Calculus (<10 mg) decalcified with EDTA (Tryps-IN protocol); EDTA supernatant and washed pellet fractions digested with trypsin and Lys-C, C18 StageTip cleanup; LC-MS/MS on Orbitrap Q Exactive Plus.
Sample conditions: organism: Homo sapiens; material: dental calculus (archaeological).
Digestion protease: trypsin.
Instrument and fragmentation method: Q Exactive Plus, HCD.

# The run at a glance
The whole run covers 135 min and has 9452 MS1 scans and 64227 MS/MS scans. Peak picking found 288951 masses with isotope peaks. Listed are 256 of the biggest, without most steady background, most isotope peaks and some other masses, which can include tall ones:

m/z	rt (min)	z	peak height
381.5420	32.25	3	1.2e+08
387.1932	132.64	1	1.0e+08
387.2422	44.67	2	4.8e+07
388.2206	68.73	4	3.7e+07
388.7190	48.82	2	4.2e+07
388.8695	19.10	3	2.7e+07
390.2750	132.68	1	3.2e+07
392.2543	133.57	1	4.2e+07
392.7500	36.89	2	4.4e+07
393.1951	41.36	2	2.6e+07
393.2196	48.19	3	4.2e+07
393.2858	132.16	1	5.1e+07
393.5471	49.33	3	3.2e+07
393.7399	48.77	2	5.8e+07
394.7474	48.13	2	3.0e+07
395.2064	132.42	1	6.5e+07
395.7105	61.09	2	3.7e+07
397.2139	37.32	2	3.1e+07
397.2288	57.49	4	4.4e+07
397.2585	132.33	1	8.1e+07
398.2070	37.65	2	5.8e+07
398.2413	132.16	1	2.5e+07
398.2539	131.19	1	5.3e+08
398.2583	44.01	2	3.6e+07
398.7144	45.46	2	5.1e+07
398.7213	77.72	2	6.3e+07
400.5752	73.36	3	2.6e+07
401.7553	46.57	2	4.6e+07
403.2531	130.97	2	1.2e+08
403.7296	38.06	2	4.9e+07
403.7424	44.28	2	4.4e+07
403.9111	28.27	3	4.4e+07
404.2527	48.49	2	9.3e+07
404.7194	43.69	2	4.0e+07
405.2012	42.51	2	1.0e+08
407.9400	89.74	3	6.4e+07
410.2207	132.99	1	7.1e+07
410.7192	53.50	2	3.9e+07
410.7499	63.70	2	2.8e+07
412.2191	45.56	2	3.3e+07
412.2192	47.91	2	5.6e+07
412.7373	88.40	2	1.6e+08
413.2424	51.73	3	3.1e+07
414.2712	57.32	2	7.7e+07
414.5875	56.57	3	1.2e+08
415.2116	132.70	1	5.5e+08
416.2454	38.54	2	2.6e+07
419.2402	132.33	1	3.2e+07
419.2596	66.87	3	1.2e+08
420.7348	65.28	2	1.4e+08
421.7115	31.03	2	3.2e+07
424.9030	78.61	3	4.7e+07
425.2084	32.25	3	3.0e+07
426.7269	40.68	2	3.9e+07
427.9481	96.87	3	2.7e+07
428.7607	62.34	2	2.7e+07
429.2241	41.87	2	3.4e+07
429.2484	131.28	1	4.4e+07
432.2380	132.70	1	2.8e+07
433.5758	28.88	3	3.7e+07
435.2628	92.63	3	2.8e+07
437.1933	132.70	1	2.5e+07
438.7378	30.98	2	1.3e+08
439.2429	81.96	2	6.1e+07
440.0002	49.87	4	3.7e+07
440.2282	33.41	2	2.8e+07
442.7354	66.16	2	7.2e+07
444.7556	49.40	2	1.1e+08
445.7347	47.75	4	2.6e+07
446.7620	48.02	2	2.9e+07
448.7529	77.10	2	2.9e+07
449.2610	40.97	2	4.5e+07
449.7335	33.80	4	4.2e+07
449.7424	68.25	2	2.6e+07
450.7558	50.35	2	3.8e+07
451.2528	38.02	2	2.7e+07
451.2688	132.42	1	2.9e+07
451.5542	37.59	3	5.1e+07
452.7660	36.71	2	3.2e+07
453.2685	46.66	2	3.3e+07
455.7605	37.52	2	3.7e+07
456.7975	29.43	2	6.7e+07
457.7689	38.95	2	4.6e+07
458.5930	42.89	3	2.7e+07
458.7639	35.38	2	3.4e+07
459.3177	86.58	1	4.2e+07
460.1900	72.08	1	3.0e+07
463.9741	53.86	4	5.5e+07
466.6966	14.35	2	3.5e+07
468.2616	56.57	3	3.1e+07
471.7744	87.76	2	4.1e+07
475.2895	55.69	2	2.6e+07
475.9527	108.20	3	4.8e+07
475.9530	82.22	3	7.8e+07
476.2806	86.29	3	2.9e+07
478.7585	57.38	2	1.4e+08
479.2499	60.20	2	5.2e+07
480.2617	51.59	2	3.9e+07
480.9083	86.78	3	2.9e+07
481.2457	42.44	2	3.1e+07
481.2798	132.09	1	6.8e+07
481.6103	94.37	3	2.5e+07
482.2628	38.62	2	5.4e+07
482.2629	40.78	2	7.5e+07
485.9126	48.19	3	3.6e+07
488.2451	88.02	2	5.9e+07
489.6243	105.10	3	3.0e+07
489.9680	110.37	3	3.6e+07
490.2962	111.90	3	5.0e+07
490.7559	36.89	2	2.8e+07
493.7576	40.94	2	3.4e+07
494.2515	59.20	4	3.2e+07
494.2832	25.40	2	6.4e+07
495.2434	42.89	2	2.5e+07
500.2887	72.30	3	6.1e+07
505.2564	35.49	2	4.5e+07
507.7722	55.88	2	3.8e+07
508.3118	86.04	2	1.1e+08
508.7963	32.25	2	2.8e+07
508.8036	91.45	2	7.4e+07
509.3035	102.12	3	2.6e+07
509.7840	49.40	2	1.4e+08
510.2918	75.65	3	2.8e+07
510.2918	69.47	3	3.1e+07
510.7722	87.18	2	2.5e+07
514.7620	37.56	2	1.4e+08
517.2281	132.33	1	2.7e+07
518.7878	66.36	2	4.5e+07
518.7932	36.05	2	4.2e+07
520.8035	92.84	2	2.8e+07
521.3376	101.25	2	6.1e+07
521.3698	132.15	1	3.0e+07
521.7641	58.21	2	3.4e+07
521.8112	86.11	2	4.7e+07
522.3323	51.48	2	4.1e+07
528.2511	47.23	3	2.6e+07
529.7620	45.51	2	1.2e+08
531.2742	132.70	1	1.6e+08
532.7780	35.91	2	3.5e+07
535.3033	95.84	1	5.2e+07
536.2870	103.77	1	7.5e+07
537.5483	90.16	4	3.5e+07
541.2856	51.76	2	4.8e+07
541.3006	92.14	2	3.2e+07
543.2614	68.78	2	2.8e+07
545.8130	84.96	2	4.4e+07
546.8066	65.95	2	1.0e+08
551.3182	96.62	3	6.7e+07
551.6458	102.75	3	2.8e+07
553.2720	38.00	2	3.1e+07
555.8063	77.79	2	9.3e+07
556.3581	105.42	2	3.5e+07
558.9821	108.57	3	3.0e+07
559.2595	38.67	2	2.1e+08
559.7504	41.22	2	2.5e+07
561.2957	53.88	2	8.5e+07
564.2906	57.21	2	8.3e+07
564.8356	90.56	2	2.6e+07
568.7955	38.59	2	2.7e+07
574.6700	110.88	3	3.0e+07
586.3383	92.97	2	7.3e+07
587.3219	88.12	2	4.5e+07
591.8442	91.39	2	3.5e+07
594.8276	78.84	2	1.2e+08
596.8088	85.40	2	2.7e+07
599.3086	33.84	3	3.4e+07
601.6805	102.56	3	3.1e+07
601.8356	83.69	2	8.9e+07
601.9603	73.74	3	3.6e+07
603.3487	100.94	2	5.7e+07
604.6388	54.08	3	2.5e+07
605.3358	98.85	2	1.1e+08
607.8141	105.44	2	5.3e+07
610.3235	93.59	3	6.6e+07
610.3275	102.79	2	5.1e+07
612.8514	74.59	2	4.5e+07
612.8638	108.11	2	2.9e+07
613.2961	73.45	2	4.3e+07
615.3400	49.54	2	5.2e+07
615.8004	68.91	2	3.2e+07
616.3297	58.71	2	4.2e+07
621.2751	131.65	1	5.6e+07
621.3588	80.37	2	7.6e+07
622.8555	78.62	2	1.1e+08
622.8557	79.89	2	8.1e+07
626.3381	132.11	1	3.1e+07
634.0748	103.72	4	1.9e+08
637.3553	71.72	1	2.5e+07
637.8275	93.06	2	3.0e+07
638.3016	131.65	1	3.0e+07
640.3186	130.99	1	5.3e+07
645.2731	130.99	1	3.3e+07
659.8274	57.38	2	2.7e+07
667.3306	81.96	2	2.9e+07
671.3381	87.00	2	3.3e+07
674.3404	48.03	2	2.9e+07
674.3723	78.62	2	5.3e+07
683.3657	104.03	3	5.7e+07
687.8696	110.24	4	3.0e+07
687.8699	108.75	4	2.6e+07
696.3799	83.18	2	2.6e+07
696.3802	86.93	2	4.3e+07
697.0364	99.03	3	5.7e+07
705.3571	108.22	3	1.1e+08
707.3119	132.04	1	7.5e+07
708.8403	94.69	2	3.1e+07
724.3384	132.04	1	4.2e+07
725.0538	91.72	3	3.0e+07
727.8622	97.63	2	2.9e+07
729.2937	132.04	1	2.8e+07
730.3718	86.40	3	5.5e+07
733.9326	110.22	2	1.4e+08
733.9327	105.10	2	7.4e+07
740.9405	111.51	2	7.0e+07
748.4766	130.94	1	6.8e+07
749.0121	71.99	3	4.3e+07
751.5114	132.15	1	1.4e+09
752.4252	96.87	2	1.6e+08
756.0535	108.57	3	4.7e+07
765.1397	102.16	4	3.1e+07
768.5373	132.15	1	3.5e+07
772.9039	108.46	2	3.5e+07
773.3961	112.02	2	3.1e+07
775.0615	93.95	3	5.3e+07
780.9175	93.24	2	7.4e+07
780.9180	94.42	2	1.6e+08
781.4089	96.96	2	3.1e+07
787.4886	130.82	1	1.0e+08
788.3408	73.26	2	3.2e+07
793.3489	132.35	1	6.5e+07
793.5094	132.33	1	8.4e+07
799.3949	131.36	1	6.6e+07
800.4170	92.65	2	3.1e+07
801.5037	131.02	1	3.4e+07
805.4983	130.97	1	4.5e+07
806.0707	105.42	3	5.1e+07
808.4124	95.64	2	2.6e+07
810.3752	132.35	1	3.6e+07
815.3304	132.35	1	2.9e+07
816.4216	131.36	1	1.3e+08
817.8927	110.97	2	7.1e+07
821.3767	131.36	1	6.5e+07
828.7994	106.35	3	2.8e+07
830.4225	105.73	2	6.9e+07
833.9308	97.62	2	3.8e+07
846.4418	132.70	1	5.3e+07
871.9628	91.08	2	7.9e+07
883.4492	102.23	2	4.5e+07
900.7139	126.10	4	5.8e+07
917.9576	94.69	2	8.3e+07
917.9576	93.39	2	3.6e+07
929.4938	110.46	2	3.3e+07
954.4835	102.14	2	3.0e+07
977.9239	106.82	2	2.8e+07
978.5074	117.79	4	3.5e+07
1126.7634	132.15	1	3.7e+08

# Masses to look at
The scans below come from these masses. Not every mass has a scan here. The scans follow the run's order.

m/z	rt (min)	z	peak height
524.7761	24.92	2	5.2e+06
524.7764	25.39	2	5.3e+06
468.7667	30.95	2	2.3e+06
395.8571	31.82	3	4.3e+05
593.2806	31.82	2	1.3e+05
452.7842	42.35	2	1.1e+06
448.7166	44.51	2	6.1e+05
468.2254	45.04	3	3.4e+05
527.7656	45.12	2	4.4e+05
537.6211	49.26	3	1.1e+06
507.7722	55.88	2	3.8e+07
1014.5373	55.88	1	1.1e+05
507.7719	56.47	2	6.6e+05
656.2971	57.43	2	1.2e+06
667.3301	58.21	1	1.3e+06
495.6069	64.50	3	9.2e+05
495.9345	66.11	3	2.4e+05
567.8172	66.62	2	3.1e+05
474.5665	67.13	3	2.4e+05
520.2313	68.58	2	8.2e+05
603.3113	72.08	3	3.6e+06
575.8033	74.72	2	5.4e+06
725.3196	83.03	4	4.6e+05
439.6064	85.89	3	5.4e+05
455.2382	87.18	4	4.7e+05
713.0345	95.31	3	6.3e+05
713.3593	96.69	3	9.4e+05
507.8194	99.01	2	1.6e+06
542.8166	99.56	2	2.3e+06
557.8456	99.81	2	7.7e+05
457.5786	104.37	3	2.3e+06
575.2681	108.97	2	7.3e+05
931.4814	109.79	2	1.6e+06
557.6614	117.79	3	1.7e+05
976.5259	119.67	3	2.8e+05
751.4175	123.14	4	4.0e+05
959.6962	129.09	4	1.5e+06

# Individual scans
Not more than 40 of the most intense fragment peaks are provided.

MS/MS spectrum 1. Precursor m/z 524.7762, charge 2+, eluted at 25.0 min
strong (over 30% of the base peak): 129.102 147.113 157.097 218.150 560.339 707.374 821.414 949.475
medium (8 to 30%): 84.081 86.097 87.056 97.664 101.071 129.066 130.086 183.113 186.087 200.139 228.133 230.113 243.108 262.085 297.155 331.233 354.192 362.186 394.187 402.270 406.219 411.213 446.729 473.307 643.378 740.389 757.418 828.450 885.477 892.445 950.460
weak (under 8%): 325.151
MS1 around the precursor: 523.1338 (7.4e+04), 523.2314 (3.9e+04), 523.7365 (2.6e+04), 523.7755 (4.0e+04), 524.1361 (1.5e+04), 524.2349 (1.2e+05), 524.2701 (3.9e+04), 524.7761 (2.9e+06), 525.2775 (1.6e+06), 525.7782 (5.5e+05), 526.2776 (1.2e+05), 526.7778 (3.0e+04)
Fragment annotation: 147.113 (y1+); 218.150 (y2+); 331.233 (y3+); 402.270 (y4+); 473.307 (y5+); 560.339 (y6+); 707.374 (y7+); 354.192 (y7++); 821.414 (y8+); 411.213 (y8++); 892.445 (y9+); 446.729 (y9++); 949.475 (y10+); 157.097 (b2+); 228.133 (b3+); 130.086 (y1-NH3+); 643.378 (y7-CH4SO+); 757.418 (y8-CH4SO+); 828.450 (y9-CH4SO+); 885.477 (y10-CH4SO+); 325.151 (b4-NH3+); 129.102 (a2+); 200.139 (a3+); 101.071 (GA-CO internal); 129.066 (GA internal); 186.087 (AN internal); 230.113 (SAA internal); 243.108 (GAN internal); 262.085 (NM[Oxidation] internal); 84.081 (Imm-K-NH3); 86.097 (Imm-L/I); 87.056 (Imm-N)
Leading candidate: VGANM[Oxidation]SAALAK
How sure: 0.99

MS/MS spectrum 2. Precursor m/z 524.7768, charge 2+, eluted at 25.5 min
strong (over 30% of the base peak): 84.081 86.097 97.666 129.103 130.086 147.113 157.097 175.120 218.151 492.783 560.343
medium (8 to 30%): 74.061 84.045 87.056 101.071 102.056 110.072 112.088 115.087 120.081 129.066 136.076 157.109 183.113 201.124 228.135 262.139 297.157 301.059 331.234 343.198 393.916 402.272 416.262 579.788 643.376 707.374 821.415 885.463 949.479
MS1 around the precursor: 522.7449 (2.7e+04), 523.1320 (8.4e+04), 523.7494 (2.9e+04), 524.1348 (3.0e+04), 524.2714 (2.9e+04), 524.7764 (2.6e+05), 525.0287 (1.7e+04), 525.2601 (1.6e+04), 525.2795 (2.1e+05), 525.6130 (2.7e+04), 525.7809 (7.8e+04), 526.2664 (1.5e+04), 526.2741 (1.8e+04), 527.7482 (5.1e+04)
The same precursor as scan 1. Shared peaks include that scan's y1+, y2+, y3+, y4+, y6+, y7+, y8+ and y10+.
Fragment annotation: 147.113 (y1+); 218.151 (y2+); 331.234 (y3+); 402.272 (y4+); 560.343 (y6+); 707.374 (y7+); 821.415 (y8+); 949.479 (y10+); 157.097 (b2+); 228.135 (b3+); 130.086 (y1-NH3+); 201.124 (y2-NH3+); 643.376 (y7-CH4SO+); 129.103 (a2+); 101.071 (GA-CO internal); 129.066 (GA internal); 343.198 (SAAL internal); 84.081 (Imm-K-NH3); 86.097 (Imm-L/I); 87.056 (Imm-N)
Leading candidate: VGANM[Oxidation]SAALAK
How sure: 0.99

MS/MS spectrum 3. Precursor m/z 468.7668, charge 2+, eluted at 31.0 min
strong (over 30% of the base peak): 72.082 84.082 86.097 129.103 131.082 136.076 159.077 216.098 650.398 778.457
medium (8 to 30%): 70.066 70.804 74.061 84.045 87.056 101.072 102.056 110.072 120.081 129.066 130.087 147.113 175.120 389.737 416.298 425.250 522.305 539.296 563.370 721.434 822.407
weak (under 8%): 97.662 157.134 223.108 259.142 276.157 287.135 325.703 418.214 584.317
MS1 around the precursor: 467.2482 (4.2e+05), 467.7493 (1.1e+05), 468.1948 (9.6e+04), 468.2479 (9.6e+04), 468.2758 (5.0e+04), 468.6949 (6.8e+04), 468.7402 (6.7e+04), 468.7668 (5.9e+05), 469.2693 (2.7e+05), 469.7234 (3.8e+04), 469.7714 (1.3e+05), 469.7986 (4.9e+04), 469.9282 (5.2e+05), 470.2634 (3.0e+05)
Fragment annotation: 147.113 (y1+); 416.298 (y3+); 563.370 (y4+); 650.398 (y5+); 325.703 (y5++); 721.434 (y6+); 778.457 (y7+); 389.737 (y7++); 425.250 (y8++); 159.077 (b2+); 216.098 (b3+); 287.135 (b4+); 129.103 (y1-H2O+); 130.087 (y1-NH3+); 131.082 (a2+); 259.142 (a4+); 101.072 (AG-CO internal); 129.066 (AG internal); 84.082 (Imm-K-NH3); 86.097 (Imm-L/I); 120.081 (Imm-F)
Leading candidate: SAGASFLRK
How sure: 0.99

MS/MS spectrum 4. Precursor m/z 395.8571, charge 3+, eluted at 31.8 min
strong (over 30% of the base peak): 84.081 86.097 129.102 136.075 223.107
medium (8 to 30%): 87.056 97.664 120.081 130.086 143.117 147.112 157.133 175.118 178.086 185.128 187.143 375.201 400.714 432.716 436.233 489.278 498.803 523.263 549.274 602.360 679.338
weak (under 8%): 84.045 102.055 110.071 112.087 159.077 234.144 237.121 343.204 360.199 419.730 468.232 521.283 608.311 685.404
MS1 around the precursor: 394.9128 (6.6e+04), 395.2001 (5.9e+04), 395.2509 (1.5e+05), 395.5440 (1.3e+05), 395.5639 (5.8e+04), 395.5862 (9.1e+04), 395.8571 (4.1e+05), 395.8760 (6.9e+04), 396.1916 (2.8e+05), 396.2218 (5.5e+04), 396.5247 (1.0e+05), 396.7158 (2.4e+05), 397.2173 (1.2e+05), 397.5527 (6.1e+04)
Fragment annotation: 147.112 (y1+); 489.278 (y4+); 602.360 (y5+); 375.201 (y6++); 432.716 (y7++); 468.232 (y8++); 129.102 (y1-H2O+); 130.086 (y1-NH3+); 343.204 (y6-CH4SO++); 400.714 (y7-CH4SO++); 436.233 (y8-CH4SO++); 223.107 (a2+); 84.081 (Imm-K-NH3); 86.097 (Imm-L/I); 112.087 (Imm-R-NH3); 136.075 (Imm-Y)
Leading candidate: SYADM[Oxidation]LDRAK
How sure: 0.99

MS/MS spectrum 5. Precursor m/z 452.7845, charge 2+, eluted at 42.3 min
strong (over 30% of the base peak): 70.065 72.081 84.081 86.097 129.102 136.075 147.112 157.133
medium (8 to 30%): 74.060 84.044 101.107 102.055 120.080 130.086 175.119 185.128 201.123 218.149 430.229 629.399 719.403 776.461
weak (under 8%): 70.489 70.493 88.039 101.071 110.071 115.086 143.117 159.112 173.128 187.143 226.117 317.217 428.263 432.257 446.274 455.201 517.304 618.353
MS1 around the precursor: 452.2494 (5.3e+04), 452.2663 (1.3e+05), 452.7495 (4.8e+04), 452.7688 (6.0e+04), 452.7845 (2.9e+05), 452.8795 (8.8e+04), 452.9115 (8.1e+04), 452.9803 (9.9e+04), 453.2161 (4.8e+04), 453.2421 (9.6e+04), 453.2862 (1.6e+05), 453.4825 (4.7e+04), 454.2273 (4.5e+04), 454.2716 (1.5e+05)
Fragment annotation: 147.112 (y1+); 776.461 (y7+); 432.257 (b4+); 129.102 (y1-H2O+); 130.086 (y1-NH3+); 101.107 (a1+); 72.081 (Imm-V); 84.081 (Imm-K-NH3); 86.097 (Imm-L/I); 120.080 (Imm-F)
Leading candidate: KGVFVLNK
How sure: 0.50
Next best: KLYKPGAK (prob. 0.05)
Another sequence also explains some of the peaks.

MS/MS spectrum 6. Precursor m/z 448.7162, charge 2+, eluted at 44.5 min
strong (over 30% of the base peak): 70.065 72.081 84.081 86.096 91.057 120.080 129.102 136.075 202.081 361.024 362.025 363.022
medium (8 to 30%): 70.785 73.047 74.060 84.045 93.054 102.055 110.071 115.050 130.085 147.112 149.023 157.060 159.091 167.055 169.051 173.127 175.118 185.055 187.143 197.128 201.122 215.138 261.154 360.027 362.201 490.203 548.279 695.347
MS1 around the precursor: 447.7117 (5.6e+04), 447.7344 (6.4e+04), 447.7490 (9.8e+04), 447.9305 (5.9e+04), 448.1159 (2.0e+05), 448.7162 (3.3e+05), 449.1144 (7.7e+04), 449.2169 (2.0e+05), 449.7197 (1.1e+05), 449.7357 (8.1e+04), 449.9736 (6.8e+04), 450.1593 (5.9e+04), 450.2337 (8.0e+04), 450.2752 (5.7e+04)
Fragment annotation: none
Leading candidate: no peptide assigned

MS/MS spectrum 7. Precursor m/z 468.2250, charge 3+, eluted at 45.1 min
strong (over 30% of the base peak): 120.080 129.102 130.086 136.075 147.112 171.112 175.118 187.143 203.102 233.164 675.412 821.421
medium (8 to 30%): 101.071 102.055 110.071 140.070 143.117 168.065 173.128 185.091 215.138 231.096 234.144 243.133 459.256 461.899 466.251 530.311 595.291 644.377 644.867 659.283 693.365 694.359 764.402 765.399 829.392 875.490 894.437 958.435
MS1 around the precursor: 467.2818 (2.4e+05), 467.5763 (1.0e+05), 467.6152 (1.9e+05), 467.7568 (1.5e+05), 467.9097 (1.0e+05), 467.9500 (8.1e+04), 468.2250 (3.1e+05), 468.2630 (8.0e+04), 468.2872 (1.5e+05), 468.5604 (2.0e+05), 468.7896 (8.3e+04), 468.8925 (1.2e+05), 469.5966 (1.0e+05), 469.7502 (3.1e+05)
Fragment annotation: 175.118 (y1+); 659.283 (y5+); 829.392 (y7+); 958.435 (y8+); 231.096 (b2+); 466.251 (y4-CH4SO+); 595.291 (y5-CH4SO+); 694.359 (y6-CH4SO+); 765.399 (y7-CH4SO+); 894.437 (y8-CH4SO+); 203.102 (a2+); 102.055 (Imm-E); 110.071 (Imm-H)
Leading candidate: TETLEAVEM[Oxidation]AHR
How sure: 0.75

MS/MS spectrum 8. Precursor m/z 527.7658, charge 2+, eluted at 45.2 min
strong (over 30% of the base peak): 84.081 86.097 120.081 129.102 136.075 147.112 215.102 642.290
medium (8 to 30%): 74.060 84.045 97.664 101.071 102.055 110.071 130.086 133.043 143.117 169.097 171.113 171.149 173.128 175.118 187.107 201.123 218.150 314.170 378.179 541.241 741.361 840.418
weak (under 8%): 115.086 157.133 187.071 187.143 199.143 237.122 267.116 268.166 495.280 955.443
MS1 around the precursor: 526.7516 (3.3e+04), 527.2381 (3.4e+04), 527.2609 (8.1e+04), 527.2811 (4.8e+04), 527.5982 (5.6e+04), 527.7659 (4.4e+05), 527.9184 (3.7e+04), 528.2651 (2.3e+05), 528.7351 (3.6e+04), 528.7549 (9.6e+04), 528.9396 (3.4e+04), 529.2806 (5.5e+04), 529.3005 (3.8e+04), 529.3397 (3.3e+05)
Fragment annotation: 147.112 (y1+); 218.150 (y2+); 378.179 (y3+); 541.241 (y4+); 642.290 (y5+); 741.361 (y6+); 840.418 (y7+); 955.443 (y8+); 215.102 (b2+); 314.170 (b3+); 129.102 (y1-H2O+); 130.086 (y1-NH3+); 201.123 (y2-NH3+); 187.107 (a2+); 74.060 (Imm-T); 84.081 (Imm-K-NH3); 133.043 (Imm-C(cam)); 136.075 (Imm-Y)
Leading candidate: VDVVTYC[Carbamidomethyl]AK
How sure: 0.99

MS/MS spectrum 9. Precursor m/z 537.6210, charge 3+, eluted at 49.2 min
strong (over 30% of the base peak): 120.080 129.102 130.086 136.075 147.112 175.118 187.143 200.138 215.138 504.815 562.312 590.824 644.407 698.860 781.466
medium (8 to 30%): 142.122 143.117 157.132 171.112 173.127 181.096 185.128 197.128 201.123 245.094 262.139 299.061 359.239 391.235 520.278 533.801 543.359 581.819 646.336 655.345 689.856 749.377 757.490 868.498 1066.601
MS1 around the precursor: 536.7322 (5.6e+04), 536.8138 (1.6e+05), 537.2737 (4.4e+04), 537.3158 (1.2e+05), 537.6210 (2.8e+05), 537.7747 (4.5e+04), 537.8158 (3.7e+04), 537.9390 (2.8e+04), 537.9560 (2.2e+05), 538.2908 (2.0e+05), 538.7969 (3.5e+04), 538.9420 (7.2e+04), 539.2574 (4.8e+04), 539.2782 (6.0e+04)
Fragment annotation: 175.118 (y1+); 359.239 (y3+); 543.359 (y5+); 644.407 (y6+); 781.466 (y7+); 391.235 (y7++); 868.498 (y8+); 1066.601 (y10+); 533.801 (y10++); 562.312 (y11++); 590.824 (y12++); 655.345 (y13++); 698.860 (y14++); 749.377 (y15++); 215.138 (b2+); 581.819 (y12-H2O++); 646.336 (y13-H2O++); 689.856 (y14-H2O++); 197.128 (b2-H2O+); 187.143 (a2+); 157.132 (AI-CO internal); 185.128 (AI internal)
Leading candidate: ITSEGGPTSHTAILAR
How sure: 0.99

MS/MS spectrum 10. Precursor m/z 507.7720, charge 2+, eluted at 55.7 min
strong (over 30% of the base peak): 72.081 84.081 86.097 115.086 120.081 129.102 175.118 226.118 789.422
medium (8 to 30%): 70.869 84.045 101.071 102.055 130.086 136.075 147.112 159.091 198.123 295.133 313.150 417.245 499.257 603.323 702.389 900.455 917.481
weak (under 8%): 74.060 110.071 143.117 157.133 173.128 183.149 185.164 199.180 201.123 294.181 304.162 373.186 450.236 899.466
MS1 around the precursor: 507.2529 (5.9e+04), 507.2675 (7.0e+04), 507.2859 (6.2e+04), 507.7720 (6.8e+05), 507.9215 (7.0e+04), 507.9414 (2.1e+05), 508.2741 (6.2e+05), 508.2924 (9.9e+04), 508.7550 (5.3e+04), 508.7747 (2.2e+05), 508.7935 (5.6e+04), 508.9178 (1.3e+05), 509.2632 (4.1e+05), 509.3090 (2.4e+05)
Fragment annotation: 175.118 (y1+); 304.162 (y2+); 417.245 (y3+); 603.323 (y4+); 702.389 (y5+); 789.422 (y6+); 917.481 (y7+); 226.118 (b2+); 313.150 (b3+); 899.466 (y7-H2O+); 900.455 (y7-NH3+); 450.236 (y7-H2O++); 198.123 (a2+); 499.257 (parent-NH3++); 373.186 (SVW internal); 72.081 (Imm-V); 84.045 (Imm-E-H2O); 86.097 (Imm-L/I); 101.071 (Imm-Q); 102.055 (Imm-E); 159.091 (Imm-W)
Leading candidate: PQSVWIER
How sure: 0.99

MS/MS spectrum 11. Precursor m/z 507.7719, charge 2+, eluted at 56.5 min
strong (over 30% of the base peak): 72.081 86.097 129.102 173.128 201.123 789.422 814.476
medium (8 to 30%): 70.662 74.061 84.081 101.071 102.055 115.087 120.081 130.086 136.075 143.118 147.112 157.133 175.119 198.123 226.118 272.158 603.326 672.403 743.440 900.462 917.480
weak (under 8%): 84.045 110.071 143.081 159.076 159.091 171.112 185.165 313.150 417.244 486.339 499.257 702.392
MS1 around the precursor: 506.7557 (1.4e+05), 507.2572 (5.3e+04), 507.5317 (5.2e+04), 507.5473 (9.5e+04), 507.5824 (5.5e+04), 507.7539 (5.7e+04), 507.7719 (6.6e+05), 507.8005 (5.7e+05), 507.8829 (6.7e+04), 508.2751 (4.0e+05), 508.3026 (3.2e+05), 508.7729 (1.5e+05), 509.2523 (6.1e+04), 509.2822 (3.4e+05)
The same precursor as scan 10. Recurring here: that scan's b2+, b3+, y1+, y3+, y4+, y5+, y6+ and y7+.
Fragment annotation: 175.119 (y1+); 417.244 (y3+); 603.326 (y4+); 702.392 (y5+); 789.422 (y6+); 917.480 (y7+); 226.118 (b2+); 313.150 (b3+); 900.462 (y7-NH3+); 198.123 (a2+); 499.257 (parent-NH3++); 72.081 (Imm-V); 84.045 (Imm-E-H2O); 86.097 (Imm-L/I); 101.071 (Imm-Q); 102.055 (Imm-E); 159.091 (Imm-W)
Leading candidate: PQSVWIER
How sure: 0.99

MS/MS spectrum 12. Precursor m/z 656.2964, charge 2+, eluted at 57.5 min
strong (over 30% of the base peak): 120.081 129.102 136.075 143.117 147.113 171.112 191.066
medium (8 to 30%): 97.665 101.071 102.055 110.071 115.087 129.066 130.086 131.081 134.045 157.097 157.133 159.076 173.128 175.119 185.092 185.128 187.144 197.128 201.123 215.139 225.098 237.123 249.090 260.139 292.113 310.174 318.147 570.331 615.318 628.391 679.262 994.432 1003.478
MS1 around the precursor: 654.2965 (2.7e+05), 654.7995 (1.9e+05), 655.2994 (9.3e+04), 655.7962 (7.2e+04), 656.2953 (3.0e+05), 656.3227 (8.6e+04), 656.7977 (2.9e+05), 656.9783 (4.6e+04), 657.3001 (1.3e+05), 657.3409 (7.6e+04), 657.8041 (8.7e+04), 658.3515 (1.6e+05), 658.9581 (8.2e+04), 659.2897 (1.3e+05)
Fragment annotation: 134.045 (y1+); 191.066 (y2+); 292.113 (y3+); 679.262 (y6+); 171.112 (b2+); 318.147 (b3+); 615.318 (b6-H2O+); 143.117 (a2+); 131.081 (TG-CO internal); 159.076 (TG internal); 187.144 (TI-CO internal); 197.128 (TI-H2O internal); 215.139 (TI internal); 225.098 (HS internal); 249.090 (M[Oxidation]T internal); 110.071 (Imm-H); 136.075 (Imm-Y)
Leading candidate: GIM[Oxidation]TTIHSYTGD
How sure: 0.99

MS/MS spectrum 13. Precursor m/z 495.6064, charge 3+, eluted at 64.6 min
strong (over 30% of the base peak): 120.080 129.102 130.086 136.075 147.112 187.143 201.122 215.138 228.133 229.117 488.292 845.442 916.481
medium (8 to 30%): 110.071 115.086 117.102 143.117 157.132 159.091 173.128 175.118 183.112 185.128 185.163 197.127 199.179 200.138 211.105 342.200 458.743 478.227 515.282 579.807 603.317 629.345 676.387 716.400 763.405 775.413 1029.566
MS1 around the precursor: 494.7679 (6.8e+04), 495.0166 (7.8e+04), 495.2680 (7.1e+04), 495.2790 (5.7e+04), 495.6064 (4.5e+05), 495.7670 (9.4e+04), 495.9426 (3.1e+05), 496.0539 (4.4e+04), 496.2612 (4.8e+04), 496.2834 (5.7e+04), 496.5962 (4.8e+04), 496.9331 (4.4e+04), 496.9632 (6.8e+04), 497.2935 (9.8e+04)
Fragment annotation: 147.112 (y1+); 488.292 (y4+); 603.317 (y5+); 716.400 (y6+); 845.442 (y7+); 916.481 (y8+); 458.743 (y8++); 1029.566 (y9+); 515.282 (y9++); 579.807 (y10++); 629.345 (y11++); 228.133 (b2+); 129.102 (y1-H2O+); 130.086 (y1-NH3+); 211.105 (b2-NH3+); 200.138 (a2+); 342.200 (VEL internal)
Leading candidate: VQVELAEIDQRGK
How sure: 0.99

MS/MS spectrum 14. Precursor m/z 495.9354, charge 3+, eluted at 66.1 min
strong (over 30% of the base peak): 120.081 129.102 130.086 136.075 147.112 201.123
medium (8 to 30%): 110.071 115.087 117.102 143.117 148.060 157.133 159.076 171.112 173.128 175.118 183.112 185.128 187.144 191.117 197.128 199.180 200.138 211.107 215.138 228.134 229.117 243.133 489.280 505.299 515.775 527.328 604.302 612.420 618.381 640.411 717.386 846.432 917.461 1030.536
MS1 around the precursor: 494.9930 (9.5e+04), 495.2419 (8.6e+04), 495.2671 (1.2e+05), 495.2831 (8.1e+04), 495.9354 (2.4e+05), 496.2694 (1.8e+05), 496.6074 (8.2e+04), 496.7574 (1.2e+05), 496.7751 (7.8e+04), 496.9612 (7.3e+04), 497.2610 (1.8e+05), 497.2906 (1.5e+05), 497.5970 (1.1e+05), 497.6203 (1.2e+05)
Relative to scan 13, this peptide measures about 0.99 Da heavier. Shared peaks include that scan's b2+ and y1+. Moved by the same mass: that scan's y4+ to 489.280, y5+ to 604.302, y6+ to 717.386, y7+ to 846.432, y8+ to 917.461.
Fragment annotation: 147.112 (y1+); 489.280 (y4+); 604.302 (y5+); 717.386 (y6+); 846.432 (y7+); 917.461 (y8+); 1030.536 (y9+); 515.775 (y9++); 228.134 (b2+); 129.102 (y1-H2O+); 130.086 (y1-NH3+); 211.107 (b2-NH3+); 200.138 (a2+)
Leading candidate: VQVELAEIDQ[Deamidated]RGK
How sure: 0.95

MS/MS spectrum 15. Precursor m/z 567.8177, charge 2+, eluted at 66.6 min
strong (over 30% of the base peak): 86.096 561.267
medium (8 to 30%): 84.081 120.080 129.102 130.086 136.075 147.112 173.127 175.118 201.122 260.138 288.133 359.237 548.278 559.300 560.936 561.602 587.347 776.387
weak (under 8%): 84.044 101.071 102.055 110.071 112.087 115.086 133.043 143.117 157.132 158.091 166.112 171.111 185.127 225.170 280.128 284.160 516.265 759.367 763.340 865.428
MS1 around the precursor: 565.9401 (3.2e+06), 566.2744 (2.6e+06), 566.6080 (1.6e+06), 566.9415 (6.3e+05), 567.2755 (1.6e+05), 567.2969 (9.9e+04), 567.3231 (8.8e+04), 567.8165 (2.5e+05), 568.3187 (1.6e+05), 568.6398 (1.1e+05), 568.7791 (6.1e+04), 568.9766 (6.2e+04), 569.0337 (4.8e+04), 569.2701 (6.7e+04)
Fragment annotation: 175.118 (y1+); 359.237 (y3+); 587.347 (y5+); 865.428 (y7+); 548.278 (b4+); 776.387 (b6+); 158.091 (y1-NH3+); 759.367 (b6-NH3+); 559.300 (parent-NH3++); 157.132 (IA-CO internal); 185.127 (IA internal); 86.096 (Imm-L/I); 112.087 (Imm-R-NH3); 136.075 (Imm-Y)
Leading candidate: RLYDIDIAR
How sure: 0.95

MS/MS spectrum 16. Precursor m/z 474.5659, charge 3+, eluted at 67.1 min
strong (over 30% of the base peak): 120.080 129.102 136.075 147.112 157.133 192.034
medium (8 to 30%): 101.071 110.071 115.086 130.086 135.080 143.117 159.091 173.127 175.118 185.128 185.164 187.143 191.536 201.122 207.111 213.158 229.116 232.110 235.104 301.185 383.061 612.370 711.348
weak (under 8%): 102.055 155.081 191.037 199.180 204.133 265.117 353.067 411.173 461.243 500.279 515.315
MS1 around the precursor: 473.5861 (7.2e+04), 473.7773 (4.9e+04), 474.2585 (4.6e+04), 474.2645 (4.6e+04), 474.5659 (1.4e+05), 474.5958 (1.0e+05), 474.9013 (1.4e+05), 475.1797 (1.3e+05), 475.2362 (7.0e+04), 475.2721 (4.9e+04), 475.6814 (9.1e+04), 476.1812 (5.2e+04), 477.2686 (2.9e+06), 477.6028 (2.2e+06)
Fragment annotation: 147.112 (y1+); 204.133 (y2+); 301.185 (y3+); 711.348 (y6+); 185.128 (b2+); 129.102 (y1-H2O+); 130.086 (y1-NH3+); 157.133 (a2+); 411.173 (WSH internal); 110.071 (Imm-H); 136.075 (Imm-Y); 159.091 (Imm-W)
Leading candidate: ALYAYQ[Deamidated]WSHPGK
How sure: 0.70

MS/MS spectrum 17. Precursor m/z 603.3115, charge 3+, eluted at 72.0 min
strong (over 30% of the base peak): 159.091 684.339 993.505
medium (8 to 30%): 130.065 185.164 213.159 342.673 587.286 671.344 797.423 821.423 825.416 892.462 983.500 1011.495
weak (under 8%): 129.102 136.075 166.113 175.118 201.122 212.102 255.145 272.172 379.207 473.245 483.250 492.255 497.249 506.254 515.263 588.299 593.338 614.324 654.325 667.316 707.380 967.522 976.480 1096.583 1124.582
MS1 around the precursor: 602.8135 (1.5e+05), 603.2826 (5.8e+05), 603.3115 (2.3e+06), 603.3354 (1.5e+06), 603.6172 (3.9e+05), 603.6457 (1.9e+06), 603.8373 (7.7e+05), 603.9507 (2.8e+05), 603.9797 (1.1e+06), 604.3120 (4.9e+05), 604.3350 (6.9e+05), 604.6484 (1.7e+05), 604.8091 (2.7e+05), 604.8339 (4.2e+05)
Fragment annotation: none
Leading candidate: no confident match

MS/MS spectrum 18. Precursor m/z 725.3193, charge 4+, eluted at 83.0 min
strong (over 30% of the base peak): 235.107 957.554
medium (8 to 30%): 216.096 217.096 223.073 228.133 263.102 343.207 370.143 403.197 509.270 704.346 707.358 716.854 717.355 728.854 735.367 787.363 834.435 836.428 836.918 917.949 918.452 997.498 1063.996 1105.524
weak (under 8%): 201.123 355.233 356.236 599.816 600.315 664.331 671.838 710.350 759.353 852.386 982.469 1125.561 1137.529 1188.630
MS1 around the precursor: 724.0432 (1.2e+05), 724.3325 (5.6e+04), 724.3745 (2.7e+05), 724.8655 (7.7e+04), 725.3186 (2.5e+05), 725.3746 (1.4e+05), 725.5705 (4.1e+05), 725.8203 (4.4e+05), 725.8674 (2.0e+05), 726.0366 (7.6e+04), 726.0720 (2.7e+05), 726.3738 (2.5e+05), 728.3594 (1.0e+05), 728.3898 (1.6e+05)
Fragment annotation: none
Leading candidate: unassigned

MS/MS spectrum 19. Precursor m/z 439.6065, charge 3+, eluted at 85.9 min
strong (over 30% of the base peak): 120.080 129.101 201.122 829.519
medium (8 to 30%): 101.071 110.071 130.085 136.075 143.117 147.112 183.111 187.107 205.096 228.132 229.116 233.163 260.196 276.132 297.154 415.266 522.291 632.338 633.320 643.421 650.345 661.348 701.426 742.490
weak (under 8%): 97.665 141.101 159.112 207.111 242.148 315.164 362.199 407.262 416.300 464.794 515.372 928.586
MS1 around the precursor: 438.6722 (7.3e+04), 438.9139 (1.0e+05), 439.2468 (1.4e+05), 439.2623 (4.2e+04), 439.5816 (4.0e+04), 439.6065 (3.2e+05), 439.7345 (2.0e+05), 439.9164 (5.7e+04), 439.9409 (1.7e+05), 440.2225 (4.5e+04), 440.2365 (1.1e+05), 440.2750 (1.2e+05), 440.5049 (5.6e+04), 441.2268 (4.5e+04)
Fragment annotation: 147.112 (y1+); 416.300 (y3+); 515.372 (y4+); 643.421 (y5+); 742.490 (y6+); 829.519 (y7+); 415.266 (y7++); 928.586 (y8+); 464.794 (y8++); 129.101 (y1-H2O+); 130.085 (y1-NH3+); 233.163 (a2+); 228.132 (GAV internal); 276.132 (FGA internal); 297.154 (SVQ-H2O internal); 315.164 (SVQ internal); 101.071 (Imm-Q); 120.080 (Imm-F)
Leading candidate: IFGAVSVQVLRK
How sure: 0.99

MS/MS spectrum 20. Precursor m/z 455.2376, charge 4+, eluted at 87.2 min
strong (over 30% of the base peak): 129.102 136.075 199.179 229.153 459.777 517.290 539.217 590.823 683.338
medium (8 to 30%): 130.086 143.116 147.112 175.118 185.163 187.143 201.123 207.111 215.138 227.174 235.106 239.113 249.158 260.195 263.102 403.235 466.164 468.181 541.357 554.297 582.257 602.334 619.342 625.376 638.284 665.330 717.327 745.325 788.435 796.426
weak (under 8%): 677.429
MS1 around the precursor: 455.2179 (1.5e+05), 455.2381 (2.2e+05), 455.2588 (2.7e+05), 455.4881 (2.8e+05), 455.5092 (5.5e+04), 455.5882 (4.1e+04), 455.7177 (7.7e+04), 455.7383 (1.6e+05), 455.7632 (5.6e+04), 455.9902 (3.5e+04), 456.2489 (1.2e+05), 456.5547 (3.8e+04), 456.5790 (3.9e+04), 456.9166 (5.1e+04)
Fragment annotation: 175.118 (y1+); 541.357 (y4+); 403.235 (y6++); 459.777 (y7++); 517.290 (y8++); 590.823 (y9++); 239.113 (b2+); 468.181 (b4+); 539.217 (b5+); 638.284 (b6+); 625.376 (y5-NH3+); 788.435 (y6-NH3+); 235.106 (FD-CO internal); 263.102 (FD internal); 136.075 (Imm-Y)
Leading candidate: THNDAVFDIYTPRIR
How sure: 0.99

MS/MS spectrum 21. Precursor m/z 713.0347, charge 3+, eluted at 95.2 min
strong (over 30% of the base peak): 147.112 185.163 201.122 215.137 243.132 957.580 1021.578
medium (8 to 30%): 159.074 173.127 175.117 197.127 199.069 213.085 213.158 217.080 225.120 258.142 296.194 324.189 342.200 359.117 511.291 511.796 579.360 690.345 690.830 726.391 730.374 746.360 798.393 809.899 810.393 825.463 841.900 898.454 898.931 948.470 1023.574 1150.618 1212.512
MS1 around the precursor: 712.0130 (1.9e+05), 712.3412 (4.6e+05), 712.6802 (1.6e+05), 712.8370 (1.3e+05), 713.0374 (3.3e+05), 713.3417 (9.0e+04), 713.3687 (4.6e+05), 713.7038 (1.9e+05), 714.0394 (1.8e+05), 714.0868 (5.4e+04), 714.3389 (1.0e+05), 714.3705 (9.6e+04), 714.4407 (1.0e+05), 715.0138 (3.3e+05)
Fragment annotation: 147.112 (y1+); 579.360 (y4+); 726.391 (y5+); 825.463 (y6+); 1021.578 (y8+); 511.291 (y8++); 1150.618 (y9+); 690.345 (y11++); 798.393 (y13++); 841.900 (y14++); 898.454 (y15++); 243.132 (b2+); 342.200 (b3+); 957.580 (y8-CH4SO+); 746.360 (y12-NH3++); 809.899 (y14-CH4SO++); 225.120 (b2-H2O+); 324.189 (b3-H2O+); 215.137 (a2+); 173.127 (LS-CO internal); 185.163 (IV-CO internal); 197.127 (PV internal); 199.069 (SE-H2O internal); 201.122 (LS internal); 213.158 (IV internal); 217.080 (SE internal); 296.194 (PVV internal); 359.117 (END internal); 511.796 (y8++ 13C)
Leading candidate: EIVLSSENDEPVVM[Oxidation]YLRK
How sure: 0.99

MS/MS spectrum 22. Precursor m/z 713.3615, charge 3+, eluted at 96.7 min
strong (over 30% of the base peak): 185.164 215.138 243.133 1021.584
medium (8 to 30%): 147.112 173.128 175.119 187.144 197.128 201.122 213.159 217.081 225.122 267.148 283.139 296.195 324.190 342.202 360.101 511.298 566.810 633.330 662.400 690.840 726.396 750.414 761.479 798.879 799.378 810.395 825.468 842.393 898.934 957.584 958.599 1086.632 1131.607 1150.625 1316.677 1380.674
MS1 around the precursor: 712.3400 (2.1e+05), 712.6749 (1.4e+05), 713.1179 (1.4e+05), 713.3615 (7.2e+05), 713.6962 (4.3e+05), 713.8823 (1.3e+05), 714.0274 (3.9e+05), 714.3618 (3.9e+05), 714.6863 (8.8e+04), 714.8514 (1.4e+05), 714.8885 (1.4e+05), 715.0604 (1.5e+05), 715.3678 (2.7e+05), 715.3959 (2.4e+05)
Relative to scan 21, this peptide measures about 0.98 Da heavier. Recurring here: scan 21's b2+, b3+, y1+, y5+, y6+, y8+, y8++ and y9+. Moved by the same mass, divided by the ion's charge: that scan's y11++ to 690.840, y13++ to 798.879, y14++ to 842.393, y15++ to 898.934.
Fragment annotation: 147.112 (y1+); 726.396 (y5+); 825.468 (y6+); 1021.584 (y8+); 511.298 (y8++); 1150.625 (y9+); 633.330 (y10++); 1380.674 (y11+); 690.840 (y11++); 798.879 (y13++); 842.393 (y14++); 898.934 (y15++); 243.133 (b2+); 342.202 (b3+); 662.400 (y5-CH4SO+); 957.584 (y8-CH4SO+); 1086.632 (y9-CH4SO+); 566.810 (y9-H2O++); 1316.677 (y11-CH4SO+); 810.395 (y14-CH4SO++); 225.122 (b2-H2O+); 324.190 (b3-H2O+); 215.138 (a2+); 173.128 (LS-CO internal); 185.164 (IV-CO internal); 197.128 (PV internal); 201.122 (LS internal); 213.159 (IV internal); 217.081 (SE internal); 296.195 (PVV internal); 360.101 (EN[Deamidated]D internal); 799.378 (y13++ 13C)
Leading candidate: EIVLSSEN[Deamidated]DEPVVM[Oxidation]YLRK
How sure: 0.99

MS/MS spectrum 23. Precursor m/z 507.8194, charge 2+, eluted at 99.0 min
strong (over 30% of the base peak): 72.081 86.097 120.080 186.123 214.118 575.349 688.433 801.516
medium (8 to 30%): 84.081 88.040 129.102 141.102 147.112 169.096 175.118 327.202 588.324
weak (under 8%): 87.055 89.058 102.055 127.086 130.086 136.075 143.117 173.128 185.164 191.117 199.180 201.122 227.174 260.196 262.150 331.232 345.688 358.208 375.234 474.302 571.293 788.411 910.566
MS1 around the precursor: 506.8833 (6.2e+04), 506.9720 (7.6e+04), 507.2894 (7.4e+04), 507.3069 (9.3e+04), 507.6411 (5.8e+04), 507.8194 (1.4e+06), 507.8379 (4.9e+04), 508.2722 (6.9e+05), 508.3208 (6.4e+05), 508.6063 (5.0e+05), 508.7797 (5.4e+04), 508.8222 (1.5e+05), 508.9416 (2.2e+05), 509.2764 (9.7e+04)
Fragment annotation: 175.118 (y1+); 262.150 (y2+); 375.234 (y3+); 474.302 (y4+); 575.349 (y5+); 688.433 (y6+); 801.516 (y7+); 214.118 (b2+); 327.202 (b3+); 358.208 (y3-NH3+); 87.055 (a1+); 186.123 (a2+); 173.128 (TV-CO internal); 199.180 (LL-CO internal); 201.122 (TV internal); 227.174 (LL internal); 72.081 (Imm-V); 86.097 (Imm-L/I)
Leading candidate: NVLLTVLSR
How sure: 0.98

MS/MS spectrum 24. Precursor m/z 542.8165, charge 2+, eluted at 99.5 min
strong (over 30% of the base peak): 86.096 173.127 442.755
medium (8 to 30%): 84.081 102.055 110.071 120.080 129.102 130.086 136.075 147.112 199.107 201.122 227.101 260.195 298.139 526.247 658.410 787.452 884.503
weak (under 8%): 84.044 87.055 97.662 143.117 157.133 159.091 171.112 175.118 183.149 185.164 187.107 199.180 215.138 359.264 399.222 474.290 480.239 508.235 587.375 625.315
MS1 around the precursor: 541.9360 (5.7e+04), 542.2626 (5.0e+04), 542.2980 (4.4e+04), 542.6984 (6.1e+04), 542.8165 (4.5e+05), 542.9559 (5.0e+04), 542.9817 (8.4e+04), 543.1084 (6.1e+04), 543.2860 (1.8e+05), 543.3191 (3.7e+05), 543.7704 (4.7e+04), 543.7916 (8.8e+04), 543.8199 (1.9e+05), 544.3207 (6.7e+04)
Fragment annotation: 147.112 (y1+); 260.195 (y2+); 359.264 (y3+); 474.290 (y4+); 587.375 (y5+); 658.410 (y6+); 787.452 (y7+); 884.503 (y8+); 442.755 (y8++); 201.122 (b2+); 129.102 (y1-H2O+); 130.086 (y1-NH3+); 480.239 (b5-H2O+); 173.127 (a2+); 199.107 (PE-CO internal); 227.101 (PE internal); 298.139 (PEA internal); 399.222 (ALDV internal); 526.247 (PEALD internal); 625.315 (PEALDV internal); 84.044 (Imm-E-H2O); 84.081 (Imm-K-NH3); 86.096 (Imm-L/I); 102.055 (Imm-E)
Leading candidate: SLPEALDVLK
How sure: 0.99

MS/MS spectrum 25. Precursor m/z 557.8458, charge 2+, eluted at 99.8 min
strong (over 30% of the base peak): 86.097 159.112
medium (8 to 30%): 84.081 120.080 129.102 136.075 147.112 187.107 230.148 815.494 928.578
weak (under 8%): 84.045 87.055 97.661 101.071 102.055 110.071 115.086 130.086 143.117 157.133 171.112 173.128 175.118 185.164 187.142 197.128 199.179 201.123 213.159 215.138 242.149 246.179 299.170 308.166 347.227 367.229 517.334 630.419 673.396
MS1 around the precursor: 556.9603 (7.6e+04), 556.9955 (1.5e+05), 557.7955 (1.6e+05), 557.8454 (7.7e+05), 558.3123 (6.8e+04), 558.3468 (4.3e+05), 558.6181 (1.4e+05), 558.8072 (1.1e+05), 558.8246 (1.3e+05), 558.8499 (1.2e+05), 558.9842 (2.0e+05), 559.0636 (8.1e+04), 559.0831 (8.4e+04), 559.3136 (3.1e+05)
Fragment annotation: 246.179 (y2+); 347.227 (y3+); 517.334 (y5+); 630.419 (y6+); 815.494 (y8+); 928.578 (y9+); 187.107 (b2+); 159.112 (a2+); 143.117 (LG-CO internal); 171.112 (LG internal); 185.164 (VL-CO internal); 187.142 (IT-CO internal); 197.128 (IT-H2O internal); 213.159 (VL internal); 215.138 (IT internal); 230.148 (TK internal); 242.149 (QL internal); 299.170 (LGQ internal); 84.045 (Imm-Q-NH3); 84.081 (Imm-K-NH3); 86.097 (Imm-L/I); 101.071 (Imm-Q)
Leading candidate: SVLGQLGITKV
How sure: 0.99

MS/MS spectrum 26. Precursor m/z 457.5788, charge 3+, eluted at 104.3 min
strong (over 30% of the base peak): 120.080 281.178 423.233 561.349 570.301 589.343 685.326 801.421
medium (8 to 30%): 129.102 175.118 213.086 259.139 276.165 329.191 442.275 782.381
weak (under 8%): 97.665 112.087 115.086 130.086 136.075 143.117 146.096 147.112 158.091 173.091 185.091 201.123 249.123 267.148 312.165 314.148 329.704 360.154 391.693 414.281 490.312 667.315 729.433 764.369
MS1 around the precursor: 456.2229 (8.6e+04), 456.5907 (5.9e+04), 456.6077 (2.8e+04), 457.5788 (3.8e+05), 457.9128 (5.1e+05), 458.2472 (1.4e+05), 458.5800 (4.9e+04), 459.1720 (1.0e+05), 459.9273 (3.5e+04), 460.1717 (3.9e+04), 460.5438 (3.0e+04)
Fragment annotation: 175.118 (y1+); 276.165 (y2+); 423.233 (y3+); 570.301 (y4+); 685.326 (y5+); 782.381 (y6+); 391.693 (y6++); 173.091 (b2+); 329.191 (b3+); 442.275 (b4+); 589.343 (b5+); 801.421 (b7+); 158.091 (y1-NH3+); 259.139 (y2-NH3+); 667.315 (y5-H2O+); 764.369 (y6-H2O+); 312.165 (b3-NH3+); 414.281 (a4+); 561.349 (a5+); 185.091 (PD-CO internal); 213.086 (PD internal); 249.123 (FT internal); 360.154 (FPD internal); 112.087 (Imm-R-NH3); 120.080 (Imm-F)
Leading candidate: ATRLFPDFFTR
How sure: 0.99

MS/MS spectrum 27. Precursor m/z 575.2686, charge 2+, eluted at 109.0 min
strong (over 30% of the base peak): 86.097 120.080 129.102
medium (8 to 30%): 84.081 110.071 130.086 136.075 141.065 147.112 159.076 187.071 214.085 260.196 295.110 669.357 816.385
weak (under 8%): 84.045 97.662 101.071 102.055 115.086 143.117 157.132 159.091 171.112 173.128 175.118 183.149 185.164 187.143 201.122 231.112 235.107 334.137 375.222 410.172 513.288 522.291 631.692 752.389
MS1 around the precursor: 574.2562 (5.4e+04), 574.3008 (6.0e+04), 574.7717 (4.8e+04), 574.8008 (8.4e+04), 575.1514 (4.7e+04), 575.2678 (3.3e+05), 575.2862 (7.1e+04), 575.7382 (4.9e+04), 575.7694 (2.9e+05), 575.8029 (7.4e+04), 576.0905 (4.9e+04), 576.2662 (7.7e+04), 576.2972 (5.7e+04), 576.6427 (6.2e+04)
Fragment annotation: 147.112 (y1+); 260.196 (y2+); 375.222 (y3+); 522.291 (y4+); 669.357 (y5+); 816.385 (y6+); 187.071 (b2+); 334.137 (b3+); 129.102 (y1-H2O+); 130.086 (y1-NH3+); 752.389 (y6-CH4SO+); 159.076 (a2+); 295.110 (FM[Oxidation] internal); 410.172 (FFD internal); 84.081 (Imm-K-NH3); 86.097 (Imm-L/I); 120.080 (Imm-F)
Leading candidate: ADFM[Oxidation]FFDLK
How sure: 0.99

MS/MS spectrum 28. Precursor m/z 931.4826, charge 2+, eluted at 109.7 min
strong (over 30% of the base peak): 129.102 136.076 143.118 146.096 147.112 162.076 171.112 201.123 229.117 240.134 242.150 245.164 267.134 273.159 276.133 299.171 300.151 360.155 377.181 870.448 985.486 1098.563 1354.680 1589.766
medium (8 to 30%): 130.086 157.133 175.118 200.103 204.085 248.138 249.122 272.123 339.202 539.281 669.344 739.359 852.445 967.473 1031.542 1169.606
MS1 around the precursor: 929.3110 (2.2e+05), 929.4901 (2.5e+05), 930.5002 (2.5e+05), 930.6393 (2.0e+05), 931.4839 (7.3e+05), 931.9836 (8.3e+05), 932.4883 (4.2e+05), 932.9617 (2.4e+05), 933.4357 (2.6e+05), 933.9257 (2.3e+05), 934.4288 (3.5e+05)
Fragment annotation: 267.134 (y2+); 870.448 (b8+); 985.486 (b9+); 1098.563 (b10+); 1169.606 (b11+); 1354.680 (b13+); 249.122 (y2-H2O+); 377.181 (y3-H2O+); 240.134 (b2-H2O+); 339.202 (b3-H2O+); 539.281 (b5-H2O+); 739.359 (b7-H2O+); 852.445 (b8-H2O+); 967.473 (b9-H2O+); 272.123 (AEA internal); 299.171 (QGI internal)
Leading candidate: EKVEAEALDIAQGIQFT
How sure: 0.90

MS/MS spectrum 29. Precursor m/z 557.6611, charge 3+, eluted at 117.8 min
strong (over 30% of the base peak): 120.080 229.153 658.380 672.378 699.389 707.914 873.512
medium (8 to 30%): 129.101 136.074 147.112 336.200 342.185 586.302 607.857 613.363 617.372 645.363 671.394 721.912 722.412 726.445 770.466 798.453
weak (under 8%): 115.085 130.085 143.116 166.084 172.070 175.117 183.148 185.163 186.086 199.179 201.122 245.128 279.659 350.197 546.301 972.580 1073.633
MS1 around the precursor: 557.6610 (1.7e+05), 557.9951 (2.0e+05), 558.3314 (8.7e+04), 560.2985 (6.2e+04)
Fragment annotation: 229.153 (y2+); 613.363 (y5+); 726.445 (y6+); 873.512 (y7+); 972.580 (y8+); 186.086 (b2+); 342.185 (b3+); 586.302 (b5+); 699.389 (b6+); 350.197 (b6++); 798.453 (b7+); 607.857 (b10++); 672.378 (b11++); 721.912 (b12++); 671.394 (a6+); 770.466 (a7+); 245.128 (PF internal); 546.301 (FIRE internal); 120.080 (Imm-F); 722.412 (b12++ 13C)
Leading candidate: ANRPFLVFIREVPL
How sure: 0.99

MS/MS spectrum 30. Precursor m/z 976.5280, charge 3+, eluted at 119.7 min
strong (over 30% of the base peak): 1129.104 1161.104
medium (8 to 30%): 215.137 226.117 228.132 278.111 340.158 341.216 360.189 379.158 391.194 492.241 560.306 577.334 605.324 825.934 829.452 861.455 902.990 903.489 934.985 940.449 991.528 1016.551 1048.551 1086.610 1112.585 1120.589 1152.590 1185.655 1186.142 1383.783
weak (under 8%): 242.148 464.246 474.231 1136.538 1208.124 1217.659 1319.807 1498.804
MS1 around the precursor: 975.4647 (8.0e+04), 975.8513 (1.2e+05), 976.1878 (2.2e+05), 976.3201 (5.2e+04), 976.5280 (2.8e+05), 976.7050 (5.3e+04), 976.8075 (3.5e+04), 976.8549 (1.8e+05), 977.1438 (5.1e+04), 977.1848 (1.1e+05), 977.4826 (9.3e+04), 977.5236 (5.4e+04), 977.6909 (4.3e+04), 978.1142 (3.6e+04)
Fragment annotation: 825.934 (y15++); 861.455 (y16++); 934.985 (y17++); 991.528 (y18++); 1048.551 (y19++); 1112.585 (y20++); 1161.104 (y21++); 215.137 (b2+); 492.241 (b4+); 605.324 (b5+); 1129.104 (b21++); 829.452 (y16-CH4SO++); 902.990 (y17-CH4SO++); 1016.551 (y19-CH4SO++); 1152.590 (y21-NH3++); 360.189 (b3-H2O+); 474.231 (b4-H2O+); 1120.589 (b21-NH3++); 464.246 (a4+); 577.334 (a5+); 226.117 (PQ internal); 228.132 (NL internal); 278.111 (YN internal); 340.158 (PQN internal); 379.158 (TYN internal); 391.194 (YNL internal); 903.489 (y17-CH4SO++ 13C)
Leading candidate: LTYNLPQNLFAGQNVLSGARVYLM[Oxidation]AR picked at isotope +2
How sure: 0.90

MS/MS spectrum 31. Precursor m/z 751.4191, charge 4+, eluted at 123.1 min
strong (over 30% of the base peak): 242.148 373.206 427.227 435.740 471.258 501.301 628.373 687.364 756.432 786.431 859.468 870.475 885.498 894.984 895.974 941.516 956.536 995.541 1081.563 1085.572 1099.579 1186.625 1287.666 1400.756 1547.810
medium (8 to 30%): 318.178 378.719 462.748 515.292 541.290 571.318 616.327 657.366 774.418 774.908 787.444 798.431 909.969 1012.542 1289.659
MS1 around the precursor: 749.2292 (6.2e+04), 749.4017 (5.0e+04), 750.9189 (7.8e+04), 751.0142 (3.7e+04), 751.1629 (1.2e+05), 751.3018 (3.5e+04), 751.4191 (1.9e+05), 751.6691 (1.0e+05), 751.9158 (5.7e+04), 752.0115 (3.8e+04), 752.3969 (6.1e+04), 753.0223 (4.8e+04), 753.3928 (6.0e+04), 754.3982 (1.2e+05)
Fragment annotation: 373.206 (y3+); 501.301 (y4+); 616.327 (y5+); 687.364 (y6+); 786.431 (y7+); 885.498 (y8+); 956.536 (y9+); 1085.572 (y10+); 1186.625 (y11+); 1287.666 (y12+); 1400.756 (y13+); 1547.810 (y14+); 774.418 (y14++); 859.468 (y16++); 894.984 (y17++); 515.292 (b5+); 628.373 (b6+); 756.432 (b7+); 378.719 (b7++); 870.475 (b8+); 435.740 (b8++); 941.516 (b9+); 471.258 (b9++); 1012.542 (b10+); 1099.579 (b11+); 242.148 (y4-H2O++); 427.227 (b4-NH3+); 462.748 (b9-NH3++); 1081.563 (b11-H2O+); 541.290 (b11-H2O++); 318.178 (GLF internal)
Leading candidate: VTRSALQNAASIAGLFLTTEAVVADKPEK picked at isotope +2
How sure: 0.99

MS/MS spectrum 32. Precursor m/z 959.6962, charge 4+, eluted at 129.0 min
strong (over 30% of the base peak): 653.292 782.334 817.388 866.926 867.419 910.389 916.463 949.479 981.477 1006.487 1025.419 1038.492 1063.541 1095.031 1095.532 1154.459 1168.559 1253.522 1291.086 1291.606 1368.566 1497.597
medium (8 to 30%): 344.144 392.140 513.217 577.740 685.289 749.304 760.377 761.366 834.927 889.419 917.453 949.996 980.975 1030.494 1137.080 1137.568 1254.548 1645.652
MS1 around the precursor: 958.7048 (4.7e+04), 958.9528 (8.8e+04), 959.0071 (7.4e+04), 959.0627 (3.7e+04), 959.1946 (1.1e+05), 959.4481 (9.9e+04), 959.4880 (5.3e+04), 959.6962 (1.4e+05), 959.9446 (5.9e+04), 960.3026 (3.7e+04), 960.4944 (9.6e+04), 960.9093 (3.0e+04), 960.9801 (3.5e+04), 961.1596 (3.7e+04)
Fragment annotation: 760.377 (y7+); 889.419 (y8+); 817.388 (y14++); 866.926 (y15++); 916.463 (y16++); 980.975 (y17++); 1038.492 (y18++); 1095.031 (y19++); 1168.559 (y20++); 653.292 (b5+); 782.334 (b6+); 910.389 (b7+); 1025.419 (b8+); 513.217 (b8++); 1154.459 (b9+); 577.740 (b9++); 1253.522 (b10+); 1368.566 (b11+); 1497.597 (b12+); 749.304 (b12++); 834.927 (y15-CH4SO++); 1006.487 (y18-CH4SO++); 344.144 (DEV internal); 392.140 (DEF internal); 981.477 (y17++ 13C); 1095.532 (y19++ 13C)
Leading candidate: FREGYEQDEVDEFLDEVVEAM[Oxidation]RQLEAENADLK picked at isotope +3
How sure: 0.99

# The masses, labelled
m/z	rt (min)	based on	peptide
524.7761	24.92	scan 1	VGANM[Oxidation]SAALAK
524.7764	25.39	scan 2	VGANM[Oxidation]SAALAK
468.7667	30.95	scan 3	SAGASFLRK
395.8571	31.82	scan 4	SYADM[Oxidation]LDRAK
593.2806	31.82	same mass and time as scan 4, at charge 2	SYADM[Oxidation]LDRAK
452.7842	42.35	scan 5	KGVFVLNK (uncertain)
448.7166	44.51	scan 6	not assigned
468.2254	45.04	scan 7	TETLEAVEM[Oxidation]AHR (uncertain)
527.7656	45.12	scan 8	VDVVTYC[Carbamidomethyl]AK
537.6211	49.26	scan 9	ITSEGGPTSHTAILAR
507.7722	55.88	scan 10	PQSVWIER
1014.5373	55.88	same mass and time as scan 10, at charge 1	PQSVWIER
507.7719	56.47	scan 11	PQSVWIER
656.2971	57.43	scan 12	GIM[Oxidation]TTIHSYTGD
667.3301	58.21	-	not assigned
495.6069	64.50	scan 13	VQVELAEIDQRGK
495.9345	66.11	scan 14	VQVELAEIDQ[Deamidated]RGK
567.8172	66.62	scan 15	RLYDIDIAR
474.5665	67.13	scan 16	ALYAYQ[Deamidated]WSHPGK (uncertain)
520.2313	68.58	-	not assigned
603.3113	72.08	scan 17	not assigned
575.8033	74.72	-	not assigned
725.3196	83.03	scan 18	not assigned
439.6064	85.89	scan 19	IFGAVSVQVLRK
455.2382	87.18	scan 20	THNDAVFDIYTPRIR
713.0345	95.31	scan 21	EIVLSSENDEPVVM[Oxidation]YLRK
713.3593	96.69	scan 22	EIVLSSEN[Deamidated]DEPVVM[Oxidation]YLRK
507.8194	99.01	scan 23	NVLLTVLSR
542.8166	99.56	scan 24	SLPEALDVLK
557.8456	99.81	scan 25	SVLGQLGITKV
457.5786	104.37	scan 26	ATRLFPDFFTR
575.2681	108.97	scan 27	ADFM[Oxidation]FFDLK
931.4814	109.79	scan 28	EKVEAEALDIAQGIQFT
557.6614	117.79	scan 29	ANRPFLVFIREVPL
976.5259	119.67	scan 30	LTYNLPQNLFAGQNVLSGARVYLM[Oxidation]AR picked at isotope +2
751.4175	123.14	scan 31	VTRSALQNAASIAGLFLTTEAVVADKPEK picked at isotope +2
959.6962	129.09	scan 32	FREGYEQDEVDEFLDEVVEAM[Oxidation]RQLEAENADLK picked at isotope +3